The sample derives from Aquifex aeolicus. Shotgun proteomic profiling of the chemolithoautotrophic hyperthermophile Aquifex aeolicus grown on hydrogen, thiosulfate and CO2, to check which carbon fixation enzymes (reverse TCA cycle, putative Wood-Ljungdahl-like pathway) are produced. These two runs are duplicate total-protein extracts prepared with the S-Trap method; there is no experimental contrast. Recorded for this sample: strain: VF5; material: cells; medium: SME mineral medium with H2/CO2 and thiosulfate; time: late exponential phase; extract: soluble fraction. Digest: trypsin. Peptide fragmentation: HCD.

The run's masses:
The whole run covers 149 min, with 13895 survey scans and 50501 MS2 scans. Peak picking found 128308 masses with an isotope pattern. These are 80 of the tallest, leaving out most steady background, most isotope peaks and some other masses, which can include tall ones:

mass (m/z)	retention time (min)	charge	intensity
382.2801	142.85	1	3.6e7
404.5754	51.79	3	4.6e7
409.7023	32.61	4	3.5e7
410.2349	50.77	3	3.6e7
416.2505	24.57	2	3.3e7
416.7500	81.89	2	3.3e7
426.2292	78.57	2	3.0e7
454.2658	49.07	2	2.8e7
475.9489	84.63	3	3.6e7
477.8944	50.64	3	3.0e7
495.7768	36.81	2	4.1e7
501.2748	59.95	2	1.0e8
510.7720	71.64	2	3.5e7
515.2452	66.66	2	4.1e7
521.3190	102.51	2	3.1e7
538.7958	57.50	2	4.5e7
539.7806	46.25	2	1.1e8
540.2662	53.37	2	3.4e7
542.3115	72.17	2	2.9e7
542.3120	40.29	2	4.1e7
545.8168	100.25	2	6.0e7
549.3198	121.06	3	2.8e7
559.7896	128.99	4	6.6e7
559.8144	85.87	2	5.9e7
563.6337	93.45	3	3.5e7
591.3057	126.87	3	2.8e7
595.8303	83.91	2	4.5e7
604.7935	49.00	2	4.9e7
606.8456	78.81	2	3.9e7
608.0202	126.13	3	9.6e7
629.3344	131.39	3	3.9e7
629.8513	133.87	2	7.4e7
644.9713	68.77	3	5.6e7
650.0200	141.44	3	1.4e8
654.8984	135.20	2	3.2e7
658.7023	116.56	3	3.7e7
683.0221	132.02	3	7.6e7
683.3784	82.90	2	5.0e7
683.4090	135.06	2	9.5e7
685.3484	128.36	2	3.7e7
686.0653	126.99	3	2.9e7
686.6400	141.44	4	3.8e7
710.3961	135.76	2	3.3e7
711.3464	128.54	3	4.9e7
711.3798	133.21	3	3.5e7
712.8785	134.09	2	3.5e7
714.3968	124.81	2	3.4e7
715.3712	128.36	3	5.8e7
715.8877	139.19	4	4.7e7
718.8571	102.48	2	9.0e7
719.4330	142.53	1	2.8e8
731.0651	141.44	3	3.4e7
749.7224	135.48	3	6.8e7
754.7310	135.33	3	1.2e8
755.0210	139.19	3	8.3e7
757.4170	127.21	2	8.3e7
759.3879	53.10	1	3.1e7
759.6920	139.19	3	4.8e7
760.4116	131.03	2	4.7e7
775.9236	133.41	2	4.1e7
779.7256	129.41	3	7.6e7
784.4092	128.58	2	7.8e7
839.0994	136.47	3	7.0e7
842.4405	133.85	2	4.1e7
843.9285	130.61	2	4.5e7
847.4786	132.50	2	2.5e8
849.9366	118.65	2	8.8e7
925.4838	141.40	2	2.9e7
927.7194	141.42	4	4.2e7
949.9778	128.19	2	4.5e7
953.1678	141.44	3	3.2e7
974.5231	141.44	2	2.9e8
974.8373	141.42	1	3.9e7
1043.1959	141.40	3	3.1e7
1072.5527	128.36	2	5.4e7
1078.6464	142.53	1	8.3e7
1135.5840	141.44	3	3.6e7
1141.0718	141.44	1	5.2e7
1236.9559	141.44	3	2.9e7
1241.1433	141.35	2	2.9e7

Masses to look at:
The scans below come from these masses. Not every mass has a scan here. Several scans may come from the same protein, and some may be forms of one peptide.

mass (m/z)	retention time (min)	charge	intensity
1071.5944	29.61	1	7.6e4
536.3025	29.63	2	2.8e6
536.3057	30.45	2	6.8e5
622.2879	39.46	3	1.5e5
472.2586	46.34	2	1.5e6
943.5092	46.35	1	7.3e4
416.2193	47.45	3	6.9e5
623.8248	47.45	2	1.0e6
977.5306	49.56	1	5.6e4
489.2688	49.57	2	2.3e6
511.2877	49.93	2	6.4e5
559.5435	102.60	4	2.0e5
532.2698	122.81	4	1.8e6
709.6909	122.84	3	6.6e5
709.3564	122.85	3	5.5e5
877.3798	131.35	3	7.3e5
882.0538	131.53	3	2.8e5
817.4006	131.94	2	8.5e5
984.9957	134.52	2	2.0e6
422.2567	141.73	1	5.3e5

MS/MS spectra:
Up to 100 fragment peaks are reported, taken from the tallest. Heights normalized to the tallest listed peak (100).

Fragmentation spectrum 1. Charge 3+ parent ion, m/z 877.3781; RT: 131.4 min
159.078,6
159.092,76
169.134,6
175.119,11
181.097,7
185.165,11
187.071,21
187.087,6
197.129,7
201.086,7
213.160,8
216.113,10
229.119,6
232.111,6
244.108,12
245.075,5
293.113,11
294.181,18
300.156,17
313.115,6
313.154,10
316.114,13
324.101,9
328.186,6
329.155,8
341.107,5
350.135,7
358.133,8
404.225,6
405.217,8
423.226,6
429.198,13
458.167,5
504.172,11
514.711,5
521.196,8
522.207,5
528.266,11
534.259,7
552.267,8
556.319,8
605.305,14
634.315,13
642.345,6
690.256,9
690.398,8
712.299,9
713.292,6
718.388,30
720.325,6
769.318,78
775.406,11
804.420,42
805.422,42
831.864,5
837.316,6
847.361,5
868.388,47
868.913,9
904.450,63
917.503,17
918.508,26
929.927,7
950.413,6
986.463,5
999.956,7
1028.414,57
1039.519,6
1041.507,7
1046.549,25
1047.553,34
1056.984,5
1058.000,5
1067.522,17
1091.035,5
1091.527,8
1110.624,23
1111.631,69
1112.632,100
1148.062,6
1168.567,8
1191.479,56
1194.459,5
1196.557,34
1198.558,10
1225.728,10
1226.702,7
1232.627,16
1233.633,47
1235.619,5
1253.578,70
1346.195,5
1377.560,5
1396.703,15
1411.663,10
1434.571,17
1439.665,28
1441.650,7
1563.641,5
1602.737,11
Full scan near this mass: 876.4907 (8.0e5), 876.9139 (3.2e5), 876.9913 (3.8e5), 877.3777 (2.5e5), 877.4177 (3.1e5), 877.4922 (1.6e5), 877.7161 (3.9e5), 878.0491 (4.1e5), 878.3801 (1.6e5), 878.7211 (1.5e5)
Annotation:
ion	m/z
y2 +FK	294.181
y3 +E	423.226
y4 +E	552.267
y5 +C[+57.0215]	712.299
y6 +G	769.318
y7 +V	868.388
y8 +C[+57.0215]	1028.414
y8 2+	514.711
y9 +Y	1191.479
y10 +W	1377.560
y11 +G	1434.571
y12 +E	1563.641
b3 +RGD	329.155
b5 +IY	605.305
b6 +L	718.388
b7 +G	775.406
b8 +E	904.450
b9 +Y	1067.522
b9 2+	534.259
b10 +E	1196.557
b11 +G	1253.578
b12 +W	1439.665
b12 2+	720.325
b13 +Y	1602.737
y3-H2O	405.217
a6	690.398
a9	1039.519
a10	1168.567
a12	1411.663
int GE-CO	159.078
int GE	187.071
int GW-CO	216.113
int DI	229.119
int GW	244.108
int EY	293.113
int LGE	300.156
int YC[+57.0215]	324.101
int GEY	350.135
imm W	159.092
Candidate: RGDIYLGEYEGWYC[+57.0215]VGC[+57.0215]EEFK (near certain)
Source protein: Methionine--tRNA ligase (metG, O67298)

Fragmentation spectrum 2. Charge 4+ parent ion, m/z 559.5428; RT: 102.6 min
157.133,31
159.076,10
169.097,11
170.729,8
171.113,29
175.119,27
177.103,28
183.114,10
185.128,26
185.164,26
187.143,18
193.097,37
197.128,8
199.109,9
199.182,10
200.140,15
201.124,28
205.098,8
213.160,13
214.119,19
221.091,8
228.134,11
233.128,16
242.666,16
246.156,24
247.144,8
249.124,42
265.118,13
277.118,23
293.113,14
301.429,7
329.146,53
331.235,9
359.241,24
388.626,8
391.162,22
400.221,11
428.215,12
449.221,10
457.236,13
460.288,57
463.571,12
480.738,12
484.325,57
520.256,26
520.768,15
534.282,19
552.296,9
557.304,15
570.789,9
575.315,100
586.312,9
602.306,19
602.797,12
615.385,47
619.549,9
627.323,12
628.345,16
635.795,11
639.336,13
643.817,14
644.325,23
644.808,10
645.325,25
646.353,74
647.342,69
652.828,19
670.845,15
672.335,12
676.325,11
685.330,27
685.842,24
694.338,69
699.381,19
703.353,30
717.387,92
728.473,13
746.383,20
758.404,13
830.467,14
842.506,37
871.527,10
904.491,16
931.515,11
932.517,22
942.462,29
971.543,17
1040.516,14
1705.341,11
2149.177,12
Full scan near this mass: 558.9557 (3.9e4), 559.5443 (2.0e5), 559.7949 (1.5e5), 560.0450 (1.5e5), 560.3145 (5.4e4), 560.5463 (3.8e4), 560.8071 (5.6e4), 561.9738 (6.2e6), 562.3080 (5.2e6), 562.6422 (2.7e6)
Annotation:
ion	m/z
y1 +R	175.119
y2 +A	246.156
y3 +I	359.241
y4 +T	460.288
y5 +D	575.315
y6 +A	646.353
y7 +A	717.387
y8 +I	830.467
y9 +T	931.515
b2 +VN	214.119
b3 +D	329.146
b4 +V	428.215
b10	1040.516
b10 2+	520.768
b11 2+ +Y	602.306
b12 2+ +T	652.828
b13 2+ +T	703.353
y5-H2O	557.304
y6-H2O	628.345
y7-H2O	699.381
b12-H2O 2+	643.817
b13-H2O 2+	694.338
a4	400.221
Candidate: VNDVPHLGHAYTTIAADTIAR (near certain)
Source protein: Methionine--tRNA ligase (metG, O67298)

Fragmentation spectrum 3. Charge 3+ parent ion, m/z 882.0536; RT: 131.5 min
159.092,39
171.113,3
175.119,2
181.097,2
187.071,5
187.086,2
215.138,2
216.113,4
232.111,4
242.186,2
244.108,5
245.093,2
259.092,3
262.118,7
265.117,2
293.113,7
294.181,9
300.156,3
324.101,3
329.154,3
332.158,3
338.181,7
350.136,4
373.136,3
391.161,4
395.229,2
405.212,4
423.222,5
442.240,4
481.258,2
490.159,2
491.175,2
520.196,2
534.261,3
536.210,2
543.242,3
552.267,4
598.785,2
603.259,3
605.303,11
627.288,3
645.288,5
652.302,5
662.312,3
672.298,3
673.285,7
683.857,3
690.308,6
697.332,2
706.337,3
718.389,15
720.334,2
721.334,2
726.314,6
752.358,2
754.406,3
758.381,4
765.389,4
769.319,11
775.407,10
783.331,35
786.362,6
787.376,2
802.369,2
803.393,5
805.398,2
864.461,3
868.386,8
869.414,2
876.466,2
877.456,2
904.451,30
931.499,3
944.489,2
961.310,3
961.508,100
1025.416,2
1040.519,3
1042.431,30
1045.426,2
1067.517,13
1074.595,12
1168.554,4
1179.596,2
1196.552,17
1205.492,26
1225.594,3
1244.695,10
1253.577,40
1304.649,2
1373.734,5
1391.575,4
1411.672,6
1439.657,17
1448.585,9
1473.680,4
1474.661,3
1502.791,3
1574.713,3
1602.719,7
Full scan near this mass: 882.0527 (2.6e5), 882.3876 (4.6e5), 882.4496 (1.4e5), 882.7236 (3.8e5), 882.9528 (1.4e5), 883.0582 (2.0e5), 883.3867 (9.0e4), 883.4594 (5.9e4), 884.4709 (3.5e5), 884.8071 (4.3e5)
Compared with scan 1, the neutral mass is about 14.03 Da heavier. Recurring here: that scan's b10, b11, b12, b12 2+, b13, y2, y3 and y4. Shifted by that mass: scan 1's y5 to 726.314, y6 to 783.331, y8 to 1042.431, y9 to 1205.492, y10 to 1391.575.
Annotation:
ion	m/z
y2 +FK	294.181
y3 +E	423.222
y4 +E	552.267
y5 +C[+71.0371]	726.314
y6 +G	783.331
y8 +C[+57.0215]V	1042.431
y9 +Y	1205.492
y10 +W	1391.575
y11 +G	1448.585
b3 +RGD	329.154
b4 +I	442.240
b5 +Y	605.303
b6 +L	718.389
b7 +G	775.407
b8 +E	904.451
b9 +Y	1067.517
b9 2+	534.261
b10 +E	1196.552
b10 2+	598.785
b11 +G	1253.577
b11 2+	627.288
b12 +W	1439.657
b12 2+	720.334
b13 +Y	1602.719
y3-H2O	405.212
b7-NH3	758.381
a10	1168.554
int LG	171.113
int GE	187.071
int GW-CO	216.113
int GW	244.108
int EE	259.092
int EY-CO	265.117
int EY	293.113
int LGE	300.156
int YC[+57.0215]	324.101
int GEY	350.136
int GC[+71.0371]EE	490.159
int C[+57.0215]VGC[+71.0371]	491.175
int YEGW	536.210
imm W	159.092
Candidate: RGDIYLGEYEGWYC[+57.0215]VGC[+71.0371]EEFK (very likely)
Source protein: Methionine--tRNA ligase (metG, O67298)

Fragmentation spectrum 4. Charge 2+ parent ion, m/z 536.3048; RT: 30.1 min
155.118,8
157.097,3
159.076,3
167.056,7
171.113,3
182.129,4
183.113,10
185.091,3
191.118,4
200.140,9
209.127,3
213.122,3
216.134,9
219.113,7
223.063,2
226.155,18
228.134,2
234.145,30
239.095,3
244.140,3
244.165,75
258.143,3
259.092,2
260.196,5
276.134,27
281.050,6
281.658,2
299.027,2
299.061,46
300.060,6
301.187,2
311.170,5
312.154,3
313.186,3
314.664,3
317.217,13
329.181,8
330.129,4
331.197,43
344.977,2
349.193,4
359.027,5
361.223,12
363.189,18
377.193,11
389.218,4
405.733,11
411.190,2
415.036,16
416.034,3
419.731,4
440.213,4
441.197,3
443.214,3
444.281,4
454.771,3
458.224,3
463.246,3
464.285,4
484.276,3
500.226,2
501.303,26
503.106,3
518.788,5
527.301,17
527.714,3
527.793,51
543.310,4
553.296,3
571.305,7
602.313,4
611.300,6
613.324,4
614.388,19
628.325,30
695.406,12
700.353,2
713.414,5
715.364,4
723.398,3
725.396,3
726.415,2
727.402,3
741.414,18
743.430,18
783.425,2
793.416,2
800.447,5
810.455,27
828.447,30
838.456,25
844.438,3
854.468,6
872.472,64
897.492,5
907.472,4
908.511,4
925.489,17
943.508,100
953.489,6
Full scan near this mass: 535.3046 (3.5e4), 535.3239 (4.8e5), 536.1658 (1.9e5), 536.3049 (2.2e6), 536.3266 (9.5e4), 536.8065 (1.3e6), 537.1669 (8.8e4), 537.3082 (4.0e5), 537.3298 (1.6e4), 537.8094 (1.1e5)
Annotation:
ion	m/z
y2 +PK	244.165
y3 +S	331.197
y4 +I	444.281
y5 +G	501.303
y6 +L	614.388
y7 +E	743.430
y8 +E	872.472
y9 +A	943.508
b2 +KA	200.140
b3 +E	329.181
b4 +E	458.224
b5 +L	571.305
b6 +G	628.325
b7 +I	741.414
b8 +S	828.447
b9 +P	925.489
y2-H2O	226.155
y3-H2O	313.186
y5-NH3	484.276
y8-H2O	854.468
b2-H2O	182.129
b2-NH3	183.113
b3-H2O	311.170
b3-NH3	312.154
b4-H2O	440.213
b4-NH3	441.197
b5-H2O	553.296
b6-NH3	611.300
b7-H2O	723.398
a3	301.187
a5	543.310
a7	713.414
a8	800.447
precursor-H2O 2+	527.301
precursor-NH3 2+	527.793
int SP-CO	157.097
int LG	171.113
int SP	185.091
int GIS	258.143
int EE	259.092
int AEE	330.129
int AEEL	443.214
Candidate: KAEELGISPK (near certain)
Source protein: Methionine--tRNA ligase (metG, O67298)

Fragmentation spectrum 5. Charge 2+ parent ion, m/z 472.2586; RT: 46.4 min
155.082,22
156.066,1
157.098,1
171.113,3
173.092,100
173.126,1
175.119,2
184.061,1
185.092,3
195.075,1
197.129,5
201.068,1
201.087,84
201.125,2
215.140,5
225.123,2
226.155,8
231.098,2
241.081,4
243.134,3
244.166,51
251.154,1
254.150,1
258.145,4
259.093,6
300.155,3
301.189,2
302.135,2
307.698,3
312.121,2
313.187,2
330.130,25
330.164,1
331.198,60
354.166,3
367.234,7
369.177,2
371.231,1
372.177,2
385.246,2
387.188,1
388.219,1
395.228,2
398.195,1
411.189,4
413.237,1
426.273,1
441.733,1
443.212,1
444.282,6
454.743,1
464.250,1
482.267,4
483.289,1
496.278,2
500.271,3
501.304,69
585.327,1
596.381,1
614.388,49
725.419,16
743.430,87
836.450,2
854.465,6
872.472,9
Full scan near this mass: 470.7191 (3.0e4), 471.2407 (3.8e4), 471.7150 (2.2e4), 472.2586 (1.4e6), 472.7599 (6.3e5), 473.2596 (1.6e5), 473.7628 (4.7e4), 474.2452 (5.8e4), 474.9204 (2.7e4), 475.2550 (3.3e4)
Against scan 4, the neutral mass is about 128.09 Da lighter. Recurring here: scan 4's y2, y3, y4, y5, y6, y7 and y8. Shifted by that mass: scan 4's b3 to 201.087 (b2 here), b4 to 330.130 (b3 here), b5 to 443.212 (b4 here).
Annotation:
ion	m/z
y2 +PK	244.166
y3 +S	331.198
y4 +I	444.282
y5 +G	501.304
y5 2+	251.154
y6 +L	614.388
y6 2+	307.698
y7 +E	743.430
y8 +E	872.472
b2 +AE	201.087
b3 +E	330.130
b4 +L	443.212
y2-H2O	226.155
y3-H2O	313.187
y4-H2O	426.273
y5-H2O	483.289
y6-H2O	596.381
y7-H2O	725.419
y8-H2O	854.465
b3-H2O	312.121
a2	173.092
a3	302.135
int SP-CO	157.098
int LG	171.113
int SP	185.092
int IS	201.125
int EL-CO	215.140
int EL-H2O	225.123
int EE-CO	231.098
int EE-H2O	241.081
int EL	243.134
int GIS	258.145
int EE	259.093
int ELG	300.155
int EEL-H2O	354.166
int LGIS	371.231
int EEL	372.177
int ELGI	413.237
Candidate: AEELGISPK (near certain)
Source protein: Methionine--tRNA ligase (metG, O67298)

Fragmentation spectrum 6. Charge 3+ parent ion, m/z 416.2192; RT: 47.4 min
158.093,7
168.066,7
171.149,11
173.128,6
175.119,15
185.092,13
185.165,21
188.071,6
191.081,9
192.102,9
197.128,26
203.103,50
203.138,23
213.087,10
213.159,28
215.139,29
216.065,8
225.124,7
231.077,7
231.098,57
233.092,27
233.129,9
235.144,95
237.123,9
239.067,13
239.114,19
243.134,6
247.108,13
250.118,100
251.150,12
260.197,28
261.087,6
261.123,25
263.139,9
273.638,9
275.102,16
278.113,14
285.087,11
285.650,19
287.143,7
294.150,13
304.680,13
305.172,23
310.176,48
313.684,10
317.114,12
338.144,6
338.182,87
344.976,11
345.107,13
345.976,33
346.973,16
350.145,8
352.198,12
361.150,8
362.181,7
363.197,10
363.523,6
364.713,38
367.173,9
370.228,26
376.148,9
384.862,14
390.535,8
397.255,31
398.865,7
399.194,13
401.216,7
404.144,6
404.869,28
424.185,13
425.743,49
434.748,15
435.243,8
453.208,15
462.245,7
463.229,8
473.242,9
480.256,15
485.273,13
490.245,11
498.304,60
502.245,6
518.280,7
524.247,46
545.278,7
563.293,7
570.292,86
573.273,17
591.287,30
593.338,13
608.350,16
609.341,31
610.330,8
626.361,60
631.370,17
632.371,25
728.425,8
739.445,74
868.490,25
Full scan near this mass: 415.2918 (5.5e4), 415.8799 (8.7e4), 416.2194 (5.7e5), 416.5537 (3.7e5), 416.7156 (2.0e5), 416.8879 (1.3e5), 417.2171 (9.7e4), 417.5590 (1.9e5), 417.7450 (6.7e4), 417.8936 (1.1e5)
Annotation:
ion	m/z
y2 +IK	260.197
y3 +H	397.255
y4 +T	498.304
y5 +Q	626.361
y5 2+	313.684
y6 +I	739.445
y6 2+	370.228
y7 +E	868.490
y7 2+	434.748
y8 2+ +T	485.273
b2 +NY	278.113
y5-H2O	608.350
y5-NH3	609.341
y5-H2O 2+	304.680
y5-NH3 2+	305.172
y7-H2O 2+	425.743
b2-NH3	261.087
b3-H2O	361.150
a2	250.118
int THI	352.198
int QTH	367.173
int IQTH	480.256
Candidate: NYTEIQTHIK (near certain)
Source protein: CRISPR type III-associated protein domain-containing protein (aq_385, O66706)

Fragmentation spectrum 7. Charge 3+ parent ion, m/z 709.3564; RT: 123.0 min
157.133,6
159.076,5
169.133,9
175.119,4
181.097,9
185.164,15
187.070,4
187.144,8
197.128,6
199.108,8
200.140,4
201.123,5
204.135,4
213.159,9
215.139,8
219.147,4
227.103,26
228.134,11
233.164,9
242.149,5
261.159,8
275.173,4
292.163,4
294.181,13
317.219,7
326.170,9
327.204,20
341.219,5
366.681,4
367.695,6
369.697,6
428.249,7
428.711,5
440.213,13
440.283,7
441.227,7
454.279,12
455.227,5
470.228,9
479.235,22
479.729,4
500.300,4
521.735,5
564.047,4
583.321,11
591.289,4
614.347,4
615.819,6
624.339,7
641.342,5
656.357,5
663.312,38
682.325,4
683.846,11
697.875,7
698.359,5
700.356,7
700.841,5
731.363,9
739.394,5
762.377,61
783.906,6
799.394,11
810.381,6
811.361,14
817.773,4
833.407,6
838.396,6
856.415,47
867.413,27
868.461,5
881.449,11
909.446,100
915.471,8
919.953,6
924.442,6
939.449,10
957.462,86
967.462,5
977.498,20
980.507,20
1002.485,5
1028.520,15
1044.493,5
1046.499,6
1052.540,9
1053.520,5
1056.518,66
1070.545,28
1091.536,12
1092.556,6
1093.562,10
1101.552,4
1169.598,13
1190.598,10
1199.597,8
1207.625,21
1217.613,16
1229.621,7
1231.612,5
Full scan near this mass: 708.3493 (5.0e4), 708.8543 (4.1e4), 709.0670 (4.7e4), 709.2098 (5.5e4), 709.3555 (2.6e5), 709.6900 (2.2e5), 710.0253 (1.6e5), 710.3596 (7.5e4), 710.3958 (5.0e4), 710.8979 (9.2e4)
Annotation:
ion	m/z
y3 +GLK	317.219
y4 +H	454.279
y5 +E	583.321
y5 2+	292.163
y7 +TD	799.394
y8 +G	856.415
y8 2+	428.711
y9 +T	957.462
y9 2+	479.235
y10 +L	1070.545
y11 +F	1217.613
b5	663.312
b6 +V	762.377
b7 +F	909.446
b7 2+	455.227
b8 +F	1056.518
b9 +L	1169.598
y9-H2O	939.449
y9-H2O 2+	470.228
y10-H2O	1052.540
y10-NH3	1053.520
y11-H2O	1199.597
a7	881.449
a8	1028.520
int TG	159.076
int LT-CO	187.144
int LT-H2O	197.128
int LT	215.139
int FL-CO	233.164
int FL	261.159
Candidate: LRDYDVFFLTGTDEHGLK (near certain)
Source protein: Methionine--tRNA ligase (metG, O67298)

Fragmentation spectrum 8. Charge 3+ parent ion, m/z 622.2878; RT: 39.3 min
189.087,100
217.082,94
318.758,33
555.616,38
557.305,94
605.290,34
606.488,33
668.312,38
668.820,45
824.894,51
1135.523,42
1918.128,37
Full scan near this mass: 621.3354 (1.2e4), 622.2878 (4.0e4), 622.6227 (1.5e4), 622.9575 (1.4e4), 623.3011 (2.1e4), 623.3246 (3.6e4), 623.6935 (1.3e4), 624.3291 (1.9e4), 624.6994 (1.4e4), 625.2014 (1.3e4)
Annotation:
ion	m/z
y9	1135.523
y11 2+ +AE	668.312
y14 2+ +AEL	824.894
b2 +SE	217.082
a2	189.087
y11 2+ 13C	668.820
Candidate: SEAELAEDHTC[+57.0215]PIHQK (toss-up)
Source protein: Methionine--tRNA ligase (metG, O67298), if the peptide is right

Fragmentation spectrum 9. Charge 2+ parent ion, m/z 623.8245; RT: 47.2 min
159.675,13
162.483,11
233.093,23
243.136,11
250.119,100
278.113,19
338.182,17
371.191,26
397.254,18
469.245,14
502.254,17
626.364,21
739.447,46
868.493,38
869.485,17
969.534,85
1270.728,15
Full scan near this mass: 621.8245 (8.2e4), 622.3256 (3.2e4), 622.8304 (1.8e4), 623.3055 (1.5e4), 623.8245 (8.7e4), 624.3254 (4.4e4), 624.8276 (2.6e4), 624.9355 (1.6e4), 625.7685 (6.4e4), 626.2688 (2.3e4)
The same neutral mass as scan 6, in a different charge state and at about the same time. The peaks in common include scan 6's b2, y3, y5, y6 and y7.
Annotation:
ion	m/z
y3 +HIK	397.254
y5 +QT	626.364
y6 +I	739.447
y7 +E	868.493
y8 +T	969.534
b2 +NY	278.113
a2	250.119
int EI	243.136
int EIQ	371.191
Candidate: NYTEIQTHIK (near certain)
Source protein: CRISPR type III-associated protein domain-containing protein (aq_385, O66706)

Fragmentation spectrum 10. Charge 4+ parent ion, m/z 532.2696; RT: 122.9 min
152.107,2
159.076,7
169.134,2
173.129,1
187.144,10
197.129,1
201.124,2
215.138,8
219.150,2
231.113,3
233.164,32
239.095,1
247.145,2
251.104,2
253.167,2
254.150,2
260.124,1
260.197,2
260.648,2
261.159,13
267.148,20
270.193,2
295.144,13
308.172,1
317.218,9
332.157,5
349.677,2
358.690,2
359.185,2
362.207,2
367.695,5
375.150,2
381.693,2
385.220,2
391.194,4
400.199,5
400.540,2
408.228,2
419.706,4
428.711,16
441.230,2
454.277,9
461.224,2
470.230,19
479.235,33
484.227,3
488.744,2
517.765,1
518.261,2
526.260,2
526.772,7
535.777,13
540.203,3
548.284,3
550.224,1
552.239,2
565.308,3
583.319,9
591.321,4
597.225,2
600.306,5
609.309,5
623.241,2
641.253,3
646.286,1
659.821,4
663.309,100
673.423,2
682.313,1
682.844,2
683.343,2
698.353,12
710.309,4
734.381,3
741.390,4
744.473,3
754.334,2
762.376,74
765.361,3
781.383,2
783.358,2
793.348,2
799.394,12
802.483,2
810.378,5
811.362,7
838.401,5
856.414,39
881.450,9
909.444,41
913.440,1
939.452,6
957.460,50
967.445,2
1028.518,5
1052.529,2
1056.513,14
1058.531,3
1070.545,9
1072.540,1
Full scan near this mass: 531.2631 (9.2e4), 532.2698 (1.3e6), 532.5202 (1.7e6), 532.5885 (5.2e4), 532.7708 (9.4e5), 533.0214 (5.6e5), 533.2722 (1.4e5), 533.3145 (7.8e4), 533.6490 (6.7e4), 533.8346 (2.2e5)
The same neutral mass as scan 7, in a different charge state and at about the same time. Shared peaks include scan 7's y4, y5, y7, y8, y8 2+, y9, y9 2+ and y10.
Annotation:
ion	m/z
y2 +LK	260.197
y3 +G	317.218
y4 +H	454.277
y5 +E	583.319
y6 2+ +D	349.677
y7 +T	799.394
y7 2+	400.199
y8 +G	856.414
y8 2+	428.711
y9 +T	957.460
y9 2+	479.235
y10 +L	1070.545
y10 2+	535.777
y11 2+ +F	609.309
y12 2+ +F	682.844
b2 +LR	270.193
b3 +D	385.220
b4 +Y	548.284
b5 +D	663.309
b5 2+	332.157
b6 +V	762.376
b6 2+	381.693
b7 +F	909.444
b8 +F	1056.513
y5-H2O	565.308
y7-H2O	781.383
y7-H2O 2+	391.194
y8-H2O	838.401
y8-H2O 2+	419.706
y9-H2O	939.452
y9-H2O 2+	470.230
y10-H2O	1052.529
y10-H2O 2+	526.772
y11-H2O 2+	600.306
b2-NH3	253.167
b5-NH3	646.286
a6	734.381
a7	881.450
a8	1028.518
int TG	159.076
int LT-CO	187.144
int LT-H2O	197.129
int LT	215.138
int VF-CO	219.150
int FL-CO	233.164
int VF	247.145
int TGT	260.124
int FL	261.159
int FF-CO	267.148
int FF	295.144
int HGL	308.172
int FLT	362.207
int TGTD	375.150
int FFL	408.228
int RDYD	550.224
y12 2+ 13C	683.343
Candidate: LRDYDVFFLTGTDEHGLK (near certain)
Source protein: Methionine--tRNA ligase (metG, O67298)

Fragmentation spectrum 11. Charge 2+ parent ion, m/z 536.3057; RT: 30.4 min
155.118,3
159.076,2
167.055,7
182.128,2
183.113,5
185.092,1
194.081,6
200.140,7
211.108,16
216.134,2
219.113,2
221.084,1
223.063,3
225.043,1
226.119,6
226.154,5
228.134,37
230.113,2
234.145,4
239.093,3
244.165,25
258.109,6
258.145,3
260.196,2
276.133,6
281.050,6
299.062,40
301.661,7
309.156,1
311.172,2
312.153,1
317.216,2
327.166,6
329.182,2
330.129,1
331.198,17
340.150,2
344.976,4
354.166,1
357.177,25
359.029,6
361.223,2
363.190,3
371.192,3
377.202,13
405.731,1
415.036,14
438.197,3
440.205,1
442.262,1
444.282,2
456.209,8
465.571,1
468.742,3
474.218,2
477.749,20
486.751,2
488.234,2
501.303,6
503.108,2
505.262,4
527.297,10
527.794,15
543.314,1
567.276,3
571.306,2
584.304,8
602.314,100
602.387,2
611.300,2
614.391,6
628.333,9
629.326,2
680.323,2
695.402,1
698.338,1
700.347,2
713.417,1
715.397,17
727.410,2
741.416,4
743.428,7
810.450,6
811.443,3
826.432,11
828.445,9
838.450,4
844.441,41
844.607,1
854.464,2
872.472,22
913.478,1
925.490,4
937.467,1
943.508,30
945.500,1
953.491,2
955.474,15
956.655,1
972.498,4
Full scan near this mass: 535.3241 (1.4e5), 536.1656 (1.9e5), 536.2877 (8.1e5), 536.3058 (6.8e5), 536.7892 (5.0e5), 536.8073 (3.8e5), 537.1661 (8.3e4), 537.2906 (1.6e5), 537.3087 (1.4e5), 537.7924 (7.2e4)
The same precursor as scan 4 and at about the same time. Recurring here: that scan's y2, y3, y4, y5, y6, y7, y8 and y9.
Annotation:
ion	m/z
y2 +PK	244.165
y3 +S	331.198
y4 +I	444.282
y5 +G	501.303
y6 +L	614.391
y7 +E	743.428
y8 +E	872.472
y9 +A	943.508
b2 +KA	200.140
b3 +E	329.182
b5 +EL	571.306
b6 +G	628.333
b7 +I	741.416
b8 +S	828.445
b9 +P	925.490
y2-H2O	226.154
y8-H2O	854.464
b2-H2O	182.128
b2-NH3	183.113
b3-H2O	311.172
b3-NH3	312.153
b6-NH3	611.300
a5	543.314
a7	713.417
precursor-H2O 2+	527.297
precursor-NH3 2+	527.794
int GIS	258.145
int AEE	330.129
Candidate: KAEELGISPK (near certain)
Source protein: Methionine--tRNA ligase (metG, O67298)
Further peaks fit a co-eluting peptide: VQEIPQTEK/2 at m/z 536.29, with b2 228.134, b3 357.177, y3 377.202, y4 505.262, y5 602.314, y6 715.397, y7 844.441, y8 972.498

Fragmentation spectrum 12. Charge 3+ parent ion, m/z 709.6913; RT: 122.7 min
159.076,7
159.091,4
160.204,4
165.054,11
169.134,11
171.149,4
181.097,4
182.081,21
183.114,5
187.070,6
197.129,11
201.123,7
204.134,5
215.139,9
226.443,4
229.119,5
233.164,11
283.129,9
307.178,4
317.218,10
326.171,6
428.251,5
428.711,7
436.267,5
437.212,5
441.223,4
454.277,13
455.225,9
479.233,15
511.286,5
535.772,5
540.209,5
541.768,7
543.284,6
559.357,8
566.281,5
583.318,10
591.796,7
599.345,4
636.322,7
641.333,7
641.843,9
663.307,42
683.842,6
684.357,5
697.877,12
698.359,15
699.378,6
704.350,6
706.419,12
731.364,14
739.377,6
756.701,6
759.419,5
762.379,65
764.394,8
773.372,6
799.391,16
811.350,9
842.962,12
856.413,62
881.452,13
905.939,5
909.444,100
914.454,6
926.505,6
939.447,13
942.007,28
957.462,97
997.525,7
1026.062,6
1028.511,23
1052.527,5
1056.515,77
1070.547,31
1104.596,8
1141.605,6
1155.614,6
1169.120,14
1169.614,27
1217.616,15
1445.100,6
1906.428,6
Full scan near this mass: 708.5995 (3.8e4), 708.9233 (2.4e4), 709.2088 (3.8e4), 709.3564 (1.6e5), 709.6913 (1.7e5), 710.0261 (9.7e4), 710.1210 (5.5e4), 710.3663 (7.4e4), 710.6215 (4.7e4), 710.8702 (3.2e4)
Annotation:
ion	m/z
y3 +GLK	317.218
y4 +H	454.277
y5 +E	583.318
y7 +TD	799.391
y8 +G	856.413
y8 2+	428.711
y9 +T	957.462
y9 2+	479.233
y10 +L	1070.547
y10 2+	535.772
y11 +F	1217.616
b5	663.307
b6 +V	762.379
b7 +F	909.444
b7 2+	455.225
b8 +F	1056.515
y4-H2O	436.267
y9-H2O	939.447
y10-H2O	1052.527
a7	881.452
int TG	159.076
int LT-H2O	197.129
int LT	215.139
int EHGL	437.212
Candidate: LRDYDVFFLTGTDEHGLK isolated at M+1 (near certain)
Source protein: Methionine--tRNA ligase (metG, O67298)

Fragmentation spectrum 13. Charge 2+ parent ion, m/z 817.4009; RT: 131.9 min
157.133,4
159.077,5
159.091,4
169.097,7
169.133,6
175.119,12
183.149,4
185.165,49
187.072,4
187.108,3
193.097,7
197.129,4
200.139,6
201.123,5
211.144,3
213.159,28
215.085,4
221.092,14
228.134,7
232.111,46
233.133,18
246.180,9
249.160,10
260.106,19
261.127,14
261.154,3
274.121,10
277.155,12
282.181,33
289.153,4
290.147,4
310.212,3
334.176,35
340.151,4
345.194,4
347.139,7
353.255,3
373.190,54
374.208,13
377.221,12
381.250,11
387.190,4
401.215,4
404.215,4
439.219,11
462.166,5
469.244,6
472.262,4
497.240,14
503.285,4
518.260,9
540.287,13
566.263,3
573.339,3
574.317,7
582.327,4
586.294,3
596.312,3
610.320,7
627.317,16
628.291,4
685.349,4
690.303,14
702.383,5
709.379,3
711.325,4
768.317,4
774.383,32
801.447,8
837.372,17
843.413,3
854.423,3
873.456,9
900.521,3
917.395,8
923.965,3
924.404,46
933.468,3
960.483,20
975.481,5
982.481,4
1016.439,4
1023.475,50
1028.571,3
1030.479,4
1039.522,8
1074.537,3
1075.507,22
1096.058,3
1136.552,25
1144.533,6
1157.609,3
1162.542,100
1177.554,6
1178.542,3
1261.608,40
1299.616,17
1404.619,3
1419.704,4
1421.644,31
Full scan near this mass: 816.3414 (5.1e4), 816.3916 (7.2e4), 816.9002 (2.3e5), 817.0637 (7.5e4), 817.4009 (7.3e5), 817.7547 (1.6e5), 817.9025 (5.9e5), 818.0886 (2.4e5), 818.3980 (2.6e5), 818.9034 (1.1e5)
Annotation:
ion	m/z
y2 +VK	246.180
y3 +M	377.221
y4 +Y	540.287
y5 +S	627.317
y6 +F	774.383
y7 +V	873.456
y8 +S	960.483
y9 +D	1075.507
y10 +S	1162.542
y11 +V	1261.608
y12 +C[+57.0215]	1421.644
y12 2+	711.325
b2 +VL	213.159
b3 +C[+57.0215]	373.190
b4 +V	472.262
y10-H2O	1144.533
y12-NH3	1404.619
a2	185.165
a3	345.194
int SVF	334.176
int C[+57.0215]VS	347.139
int C[+57.0215]VSD	462.166
int VFSY	497.240
Candidate: VLC[+57.0215]VSDSVFSYMVK (near certain)
Source protein: CRISPR type III-associated protein domain-containing protein (aq_385, O66706)
Further peaks fit a co-eluting peptide: M[+15.9949]LINVESTKDFEQVVQAVQEK/3 at m/z 817.76, with b2 261.127, b3 374.208, y3 404.215, y4 503.285, y5 574.317, y7 801.447, y9 1028.571, y10 1157.609, y12 1419.704

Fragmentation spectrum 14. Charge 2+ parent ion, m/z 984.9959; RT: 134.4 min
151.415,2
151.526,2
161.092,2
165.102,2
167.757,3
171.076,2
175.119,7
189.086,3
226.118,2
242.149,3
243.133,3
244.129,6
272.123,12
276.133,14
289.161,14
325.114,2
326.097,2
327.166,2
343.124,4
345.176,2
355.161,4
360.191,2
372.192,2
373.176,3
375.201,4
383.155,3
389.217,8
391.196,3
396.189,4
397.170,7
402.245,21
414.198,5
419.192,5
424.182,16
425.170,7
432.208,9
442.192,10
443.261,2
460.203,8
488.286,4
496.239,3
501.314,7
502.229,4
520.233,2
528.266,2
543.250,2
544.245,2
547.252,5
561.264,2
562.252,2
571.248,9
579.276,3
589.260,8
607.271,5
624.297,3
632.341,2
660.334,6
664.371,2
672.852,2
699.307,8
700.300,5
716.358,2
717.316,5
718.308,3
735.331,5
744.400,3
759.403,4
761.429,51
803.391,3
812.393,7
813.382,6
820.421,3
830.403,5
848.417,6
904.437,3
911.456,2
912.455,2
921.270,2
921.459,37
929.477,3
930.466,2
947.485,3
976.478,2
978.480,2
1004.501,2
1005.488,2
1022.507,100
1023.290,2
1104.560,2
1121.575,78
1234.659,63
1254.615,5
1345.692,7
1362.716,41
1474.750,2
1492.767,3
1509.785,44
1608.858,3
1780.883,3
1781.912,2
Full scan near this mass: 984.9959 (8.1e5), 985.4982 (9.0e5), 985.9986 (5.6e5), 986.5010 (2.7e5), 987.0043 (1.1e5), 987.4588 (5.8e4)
Annotation:
ion	m/z
y1 +R	175.119
y2 +N	289.161
y3 +I	402.245
y4 +V	501.314
y5 +Y	664.371
y6 +P	761.429
y7 +C[+57.0215]	921.459
y8 +T	1022.507
y9 +V	1121.575
y10 +L	1234.659
y11 +Q	1362.716
y12 +F	1509.785
y13 +V	1608.858
b2 +ST	189.086
b5 +N[+0.9840]GV	460.203
b6 +F	607.271
b7 +Q	735.331
b8 +L	848.417
b9 +V	947.485
y6-NH3	744.400
y7-NH3	904.437
y8-H2O	1004.501
y8-NH3	1005.488
y11-NH3	1345.692
y11-H2O 2+	672.852
y12-NH3	1492.767
b2-H2O	171.076
b4-H2O	343.124
b5-H2O	442.192
b6-H2O	589.260
b7-H2O	717.316
b7-NH3	718.308
b8-H2O	830.403
b9-H2O	929.477
a2	161.092
a5	432.208
a6	579.276
a8	820.421
precursor-NH3 2+	976.478
int QL	242.149
int N[+0.9840]GV	272.123
int FQ	276.133
int PYV	360.191
int VFQ	375.201
int FQL	389.217
int N[+0.9840]GVF	419.192
int VFQL	488.286
Candidate: STN[+0.9840]GVFQLVTC[+57.0215]PYVINR (near certain)
Source protein: CRISPR type III-associated protein domain-containing protein (aq_385, O66706)

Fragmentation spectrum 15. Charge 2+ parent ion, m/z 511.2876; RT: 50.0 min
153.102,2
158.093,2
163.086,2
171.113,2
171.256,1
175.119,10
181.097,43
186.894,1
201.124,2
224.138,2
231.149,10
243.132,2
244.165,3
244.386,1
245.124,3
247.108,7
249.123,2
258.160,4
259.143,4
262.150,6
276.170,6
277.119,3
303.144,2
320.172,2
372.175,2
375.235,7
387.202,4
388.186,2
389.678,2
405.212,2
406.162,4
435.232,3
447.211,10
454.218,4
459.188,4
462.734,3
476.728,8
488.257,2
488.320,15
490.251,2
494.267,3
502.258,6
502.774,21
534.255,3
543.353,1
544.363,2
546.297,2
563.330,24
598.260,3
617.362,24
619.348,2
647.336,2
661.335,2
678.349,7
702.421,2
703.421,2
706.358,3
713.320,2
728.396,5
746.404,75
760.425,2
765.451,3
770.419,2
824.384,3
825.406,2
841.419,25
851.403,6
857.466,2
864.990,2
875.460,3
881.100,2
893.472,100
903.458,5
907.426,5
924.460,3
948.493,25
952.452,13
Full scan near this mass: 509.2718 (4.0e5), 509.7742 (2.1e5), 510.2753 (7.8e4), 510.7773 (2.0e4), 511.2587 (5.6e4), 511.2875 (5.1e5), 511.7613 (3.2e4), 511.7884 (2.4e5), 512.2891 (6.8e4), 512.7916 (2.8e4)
Annotation:
ion	m/z
y1 +R	175.119
y2 +S	262.150
y3 +I	375.235
y4 +I	488.320
y5 +E	617.362
y6 +E	746.404
y7 +F	893.472
b2 +KF	276.170
b3 +E	405.212
b4 +E	534.255
b5 +I	647.336
b6 +I	760.425
y1-NH3	158.093
y2-NH3	245.124
y6-H2O	728.396
y7-H2O	875.460
b2-H2O	258.160
b2-NH3	259.143
b3-H2O	387.202
b3-NH3	388.186
a5	619.348
precursor-NH3 2+	502.774
int IS	201.124
int EI	243.132
int FE-CO	249.123
int FE	277.119
int EEI	372.175
int FEE	406.162
Candidate: KFEEIISR (near certain)
Source protein: CRISPR type III-associated protein domain-containing protein (aq_385, O66706)

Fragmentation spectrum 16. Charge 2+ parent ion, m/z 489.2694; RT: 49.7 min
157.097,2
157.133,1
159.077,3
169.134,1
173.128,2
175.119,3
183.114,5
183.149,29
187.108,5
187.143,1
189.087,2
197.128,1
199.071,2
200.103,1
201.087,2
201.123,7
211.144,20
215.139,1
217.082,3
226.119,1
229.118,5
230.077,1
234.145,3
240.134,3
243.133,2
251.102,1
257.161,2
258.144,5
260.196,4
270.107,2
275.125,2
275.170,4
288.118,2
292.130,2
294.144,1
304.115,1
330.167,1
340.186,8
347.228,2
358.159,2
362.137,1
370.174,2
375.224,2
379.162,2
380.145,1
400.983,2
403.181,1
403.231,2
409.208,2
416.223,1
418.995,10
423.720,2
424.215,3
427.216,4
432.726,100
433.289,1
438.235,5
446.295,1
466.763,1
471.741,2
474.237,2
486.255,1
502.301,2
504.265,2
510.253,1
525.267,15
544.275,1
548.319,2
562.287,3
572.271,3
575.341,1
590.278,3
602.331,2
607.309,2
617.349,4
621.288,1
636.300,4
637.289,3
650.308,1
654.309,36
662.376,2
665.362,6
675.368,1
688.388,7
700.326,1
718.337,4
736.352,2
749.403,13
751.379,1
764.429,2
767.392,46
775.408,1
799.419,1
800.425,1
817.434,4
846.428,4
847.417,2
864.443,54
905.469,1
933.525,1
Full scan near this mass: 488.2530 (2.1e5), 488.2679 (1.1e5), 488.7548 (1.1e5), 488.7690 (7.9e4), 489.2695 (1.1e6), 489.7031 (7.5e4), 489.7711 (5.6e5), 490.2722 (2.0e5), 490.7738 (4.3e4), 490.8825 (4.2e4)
Annotation:
ion	m/z
y2 +QK	275.170
y3 +Y	438.235
y4 +S	525.267
y5 +E	654.309
y6 +L	767.392
y7 +P	864.443
y7 2+	432.726
b2 +IP	211.144
y2-H2O	257.161
y2-NH3	258.144
y5-H2O	636.300
y5-NH3	637.289
y7-H2O	846.428
y7-NH3	847.417
y7-H2O 2+	423.720
y7-NH3 2+	424.215
a2	183.149
int ES-CO	189.087
int ES-H2O	199.071
int LE-CO	215.139
int ES	217.082
int LE	243.133
int SY	251.102
int YQ	292.130
int LES	330.167
int PLE	340.186
int ESY-H2O	362.137
int SYQ	379.162
int ESY	380.145
int PLES	427.216
int PLESY	590.278
int PLESYQ	718.337
Candidate: IPLESYQK (near certain)
Source protein: CRISPR type III-associated protein domain-containing protein (aq_385, O66706)
Further peaks fit a co-eluting peptide: NPVYVVER/2 at m/z 488.27, with y1 175.119, y3 403.231, b4 474.237, y4 502.301, y5 665.362, y6 764.429

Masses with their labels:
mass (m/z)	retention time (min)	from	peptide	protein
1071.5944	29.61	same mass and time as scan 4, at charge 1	KAEELGISPK	metG
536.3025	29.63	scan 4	KAEELGISPK	metG
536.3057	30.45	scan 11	KAEELGISPK	metG
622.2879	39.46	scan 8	SEAELAEDHTC[+57.0215]PIHQK (uncertain)	metG, if the peptide is right
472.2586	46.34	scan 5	AEELGISPK	metG
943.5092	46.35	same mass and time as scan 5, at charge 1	AEELGISPK	metG
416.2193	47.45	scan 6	NYTEIQTHIK	CRISPR type III-associated protein domain-containing protein (O66706)
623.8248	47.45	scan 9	NYTEIQTHIK	CRISPR type III-associated protein domain-containing protein (O66706)
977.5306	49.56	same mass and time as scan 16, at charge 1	IPLESYQK	CRISPR type III-associated protein domain-containing protein (O66706)
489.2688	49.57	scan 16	IPLESYQK	CRISPR type III-associated protein domain-containing protein (O66706)
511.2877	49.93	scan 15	KFEEIISR	CRISPR type III-associated protein domain-containing protein (O66706)
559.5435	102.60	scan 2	VNDVPHLGHAYTTIAADTIAR	metG
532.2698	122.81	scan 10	LRDYDVFFLTGTDEHGLK	metG
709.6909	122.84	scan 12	LRDYDVFFLTGTDEHGLK isolated at M+1	metG
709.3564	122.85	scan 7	LRDYDVFFLTGTDEHGLK	metG
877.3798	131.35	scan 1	RGDIYLGEYEGWYC[+57.0215]VGC[+57.0215]EEFK	metG
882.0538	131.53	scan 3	RGDIYLGEYEGWYC[+57.0215]VGC[+71.0371]EEFK	metG
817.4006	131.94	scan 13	VLC[+57.0215]VSDSVFSYMVK	CRISPR type III-associated protein domain-containing protein (O66706)
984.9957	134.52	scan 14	STN[+0.9840]GVFQLVTC[+57.0215]PYVINR	CRISPR type III-associated protein domain-containing protein (O66706)
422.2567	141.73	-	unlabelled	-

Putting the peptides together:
- Scans 1, 2, 3, 4, 5, 7, 10, 11 and 12: 5 peptides of Methionine--tRNA ligase (metG, O67298). These scans cover residues 16-36, 40-57, 61-70 and 116-136 of its 497 residues. Scan 8 may belong here too.
- Scans 6, 9, 13, 14, 15 and 16: 5 peptides of CRISPR type III-associated protein domain-containing protein (aq_385, O66706). These scans cover residues 127-143, 190-205 and 208-231 of its 295 residues.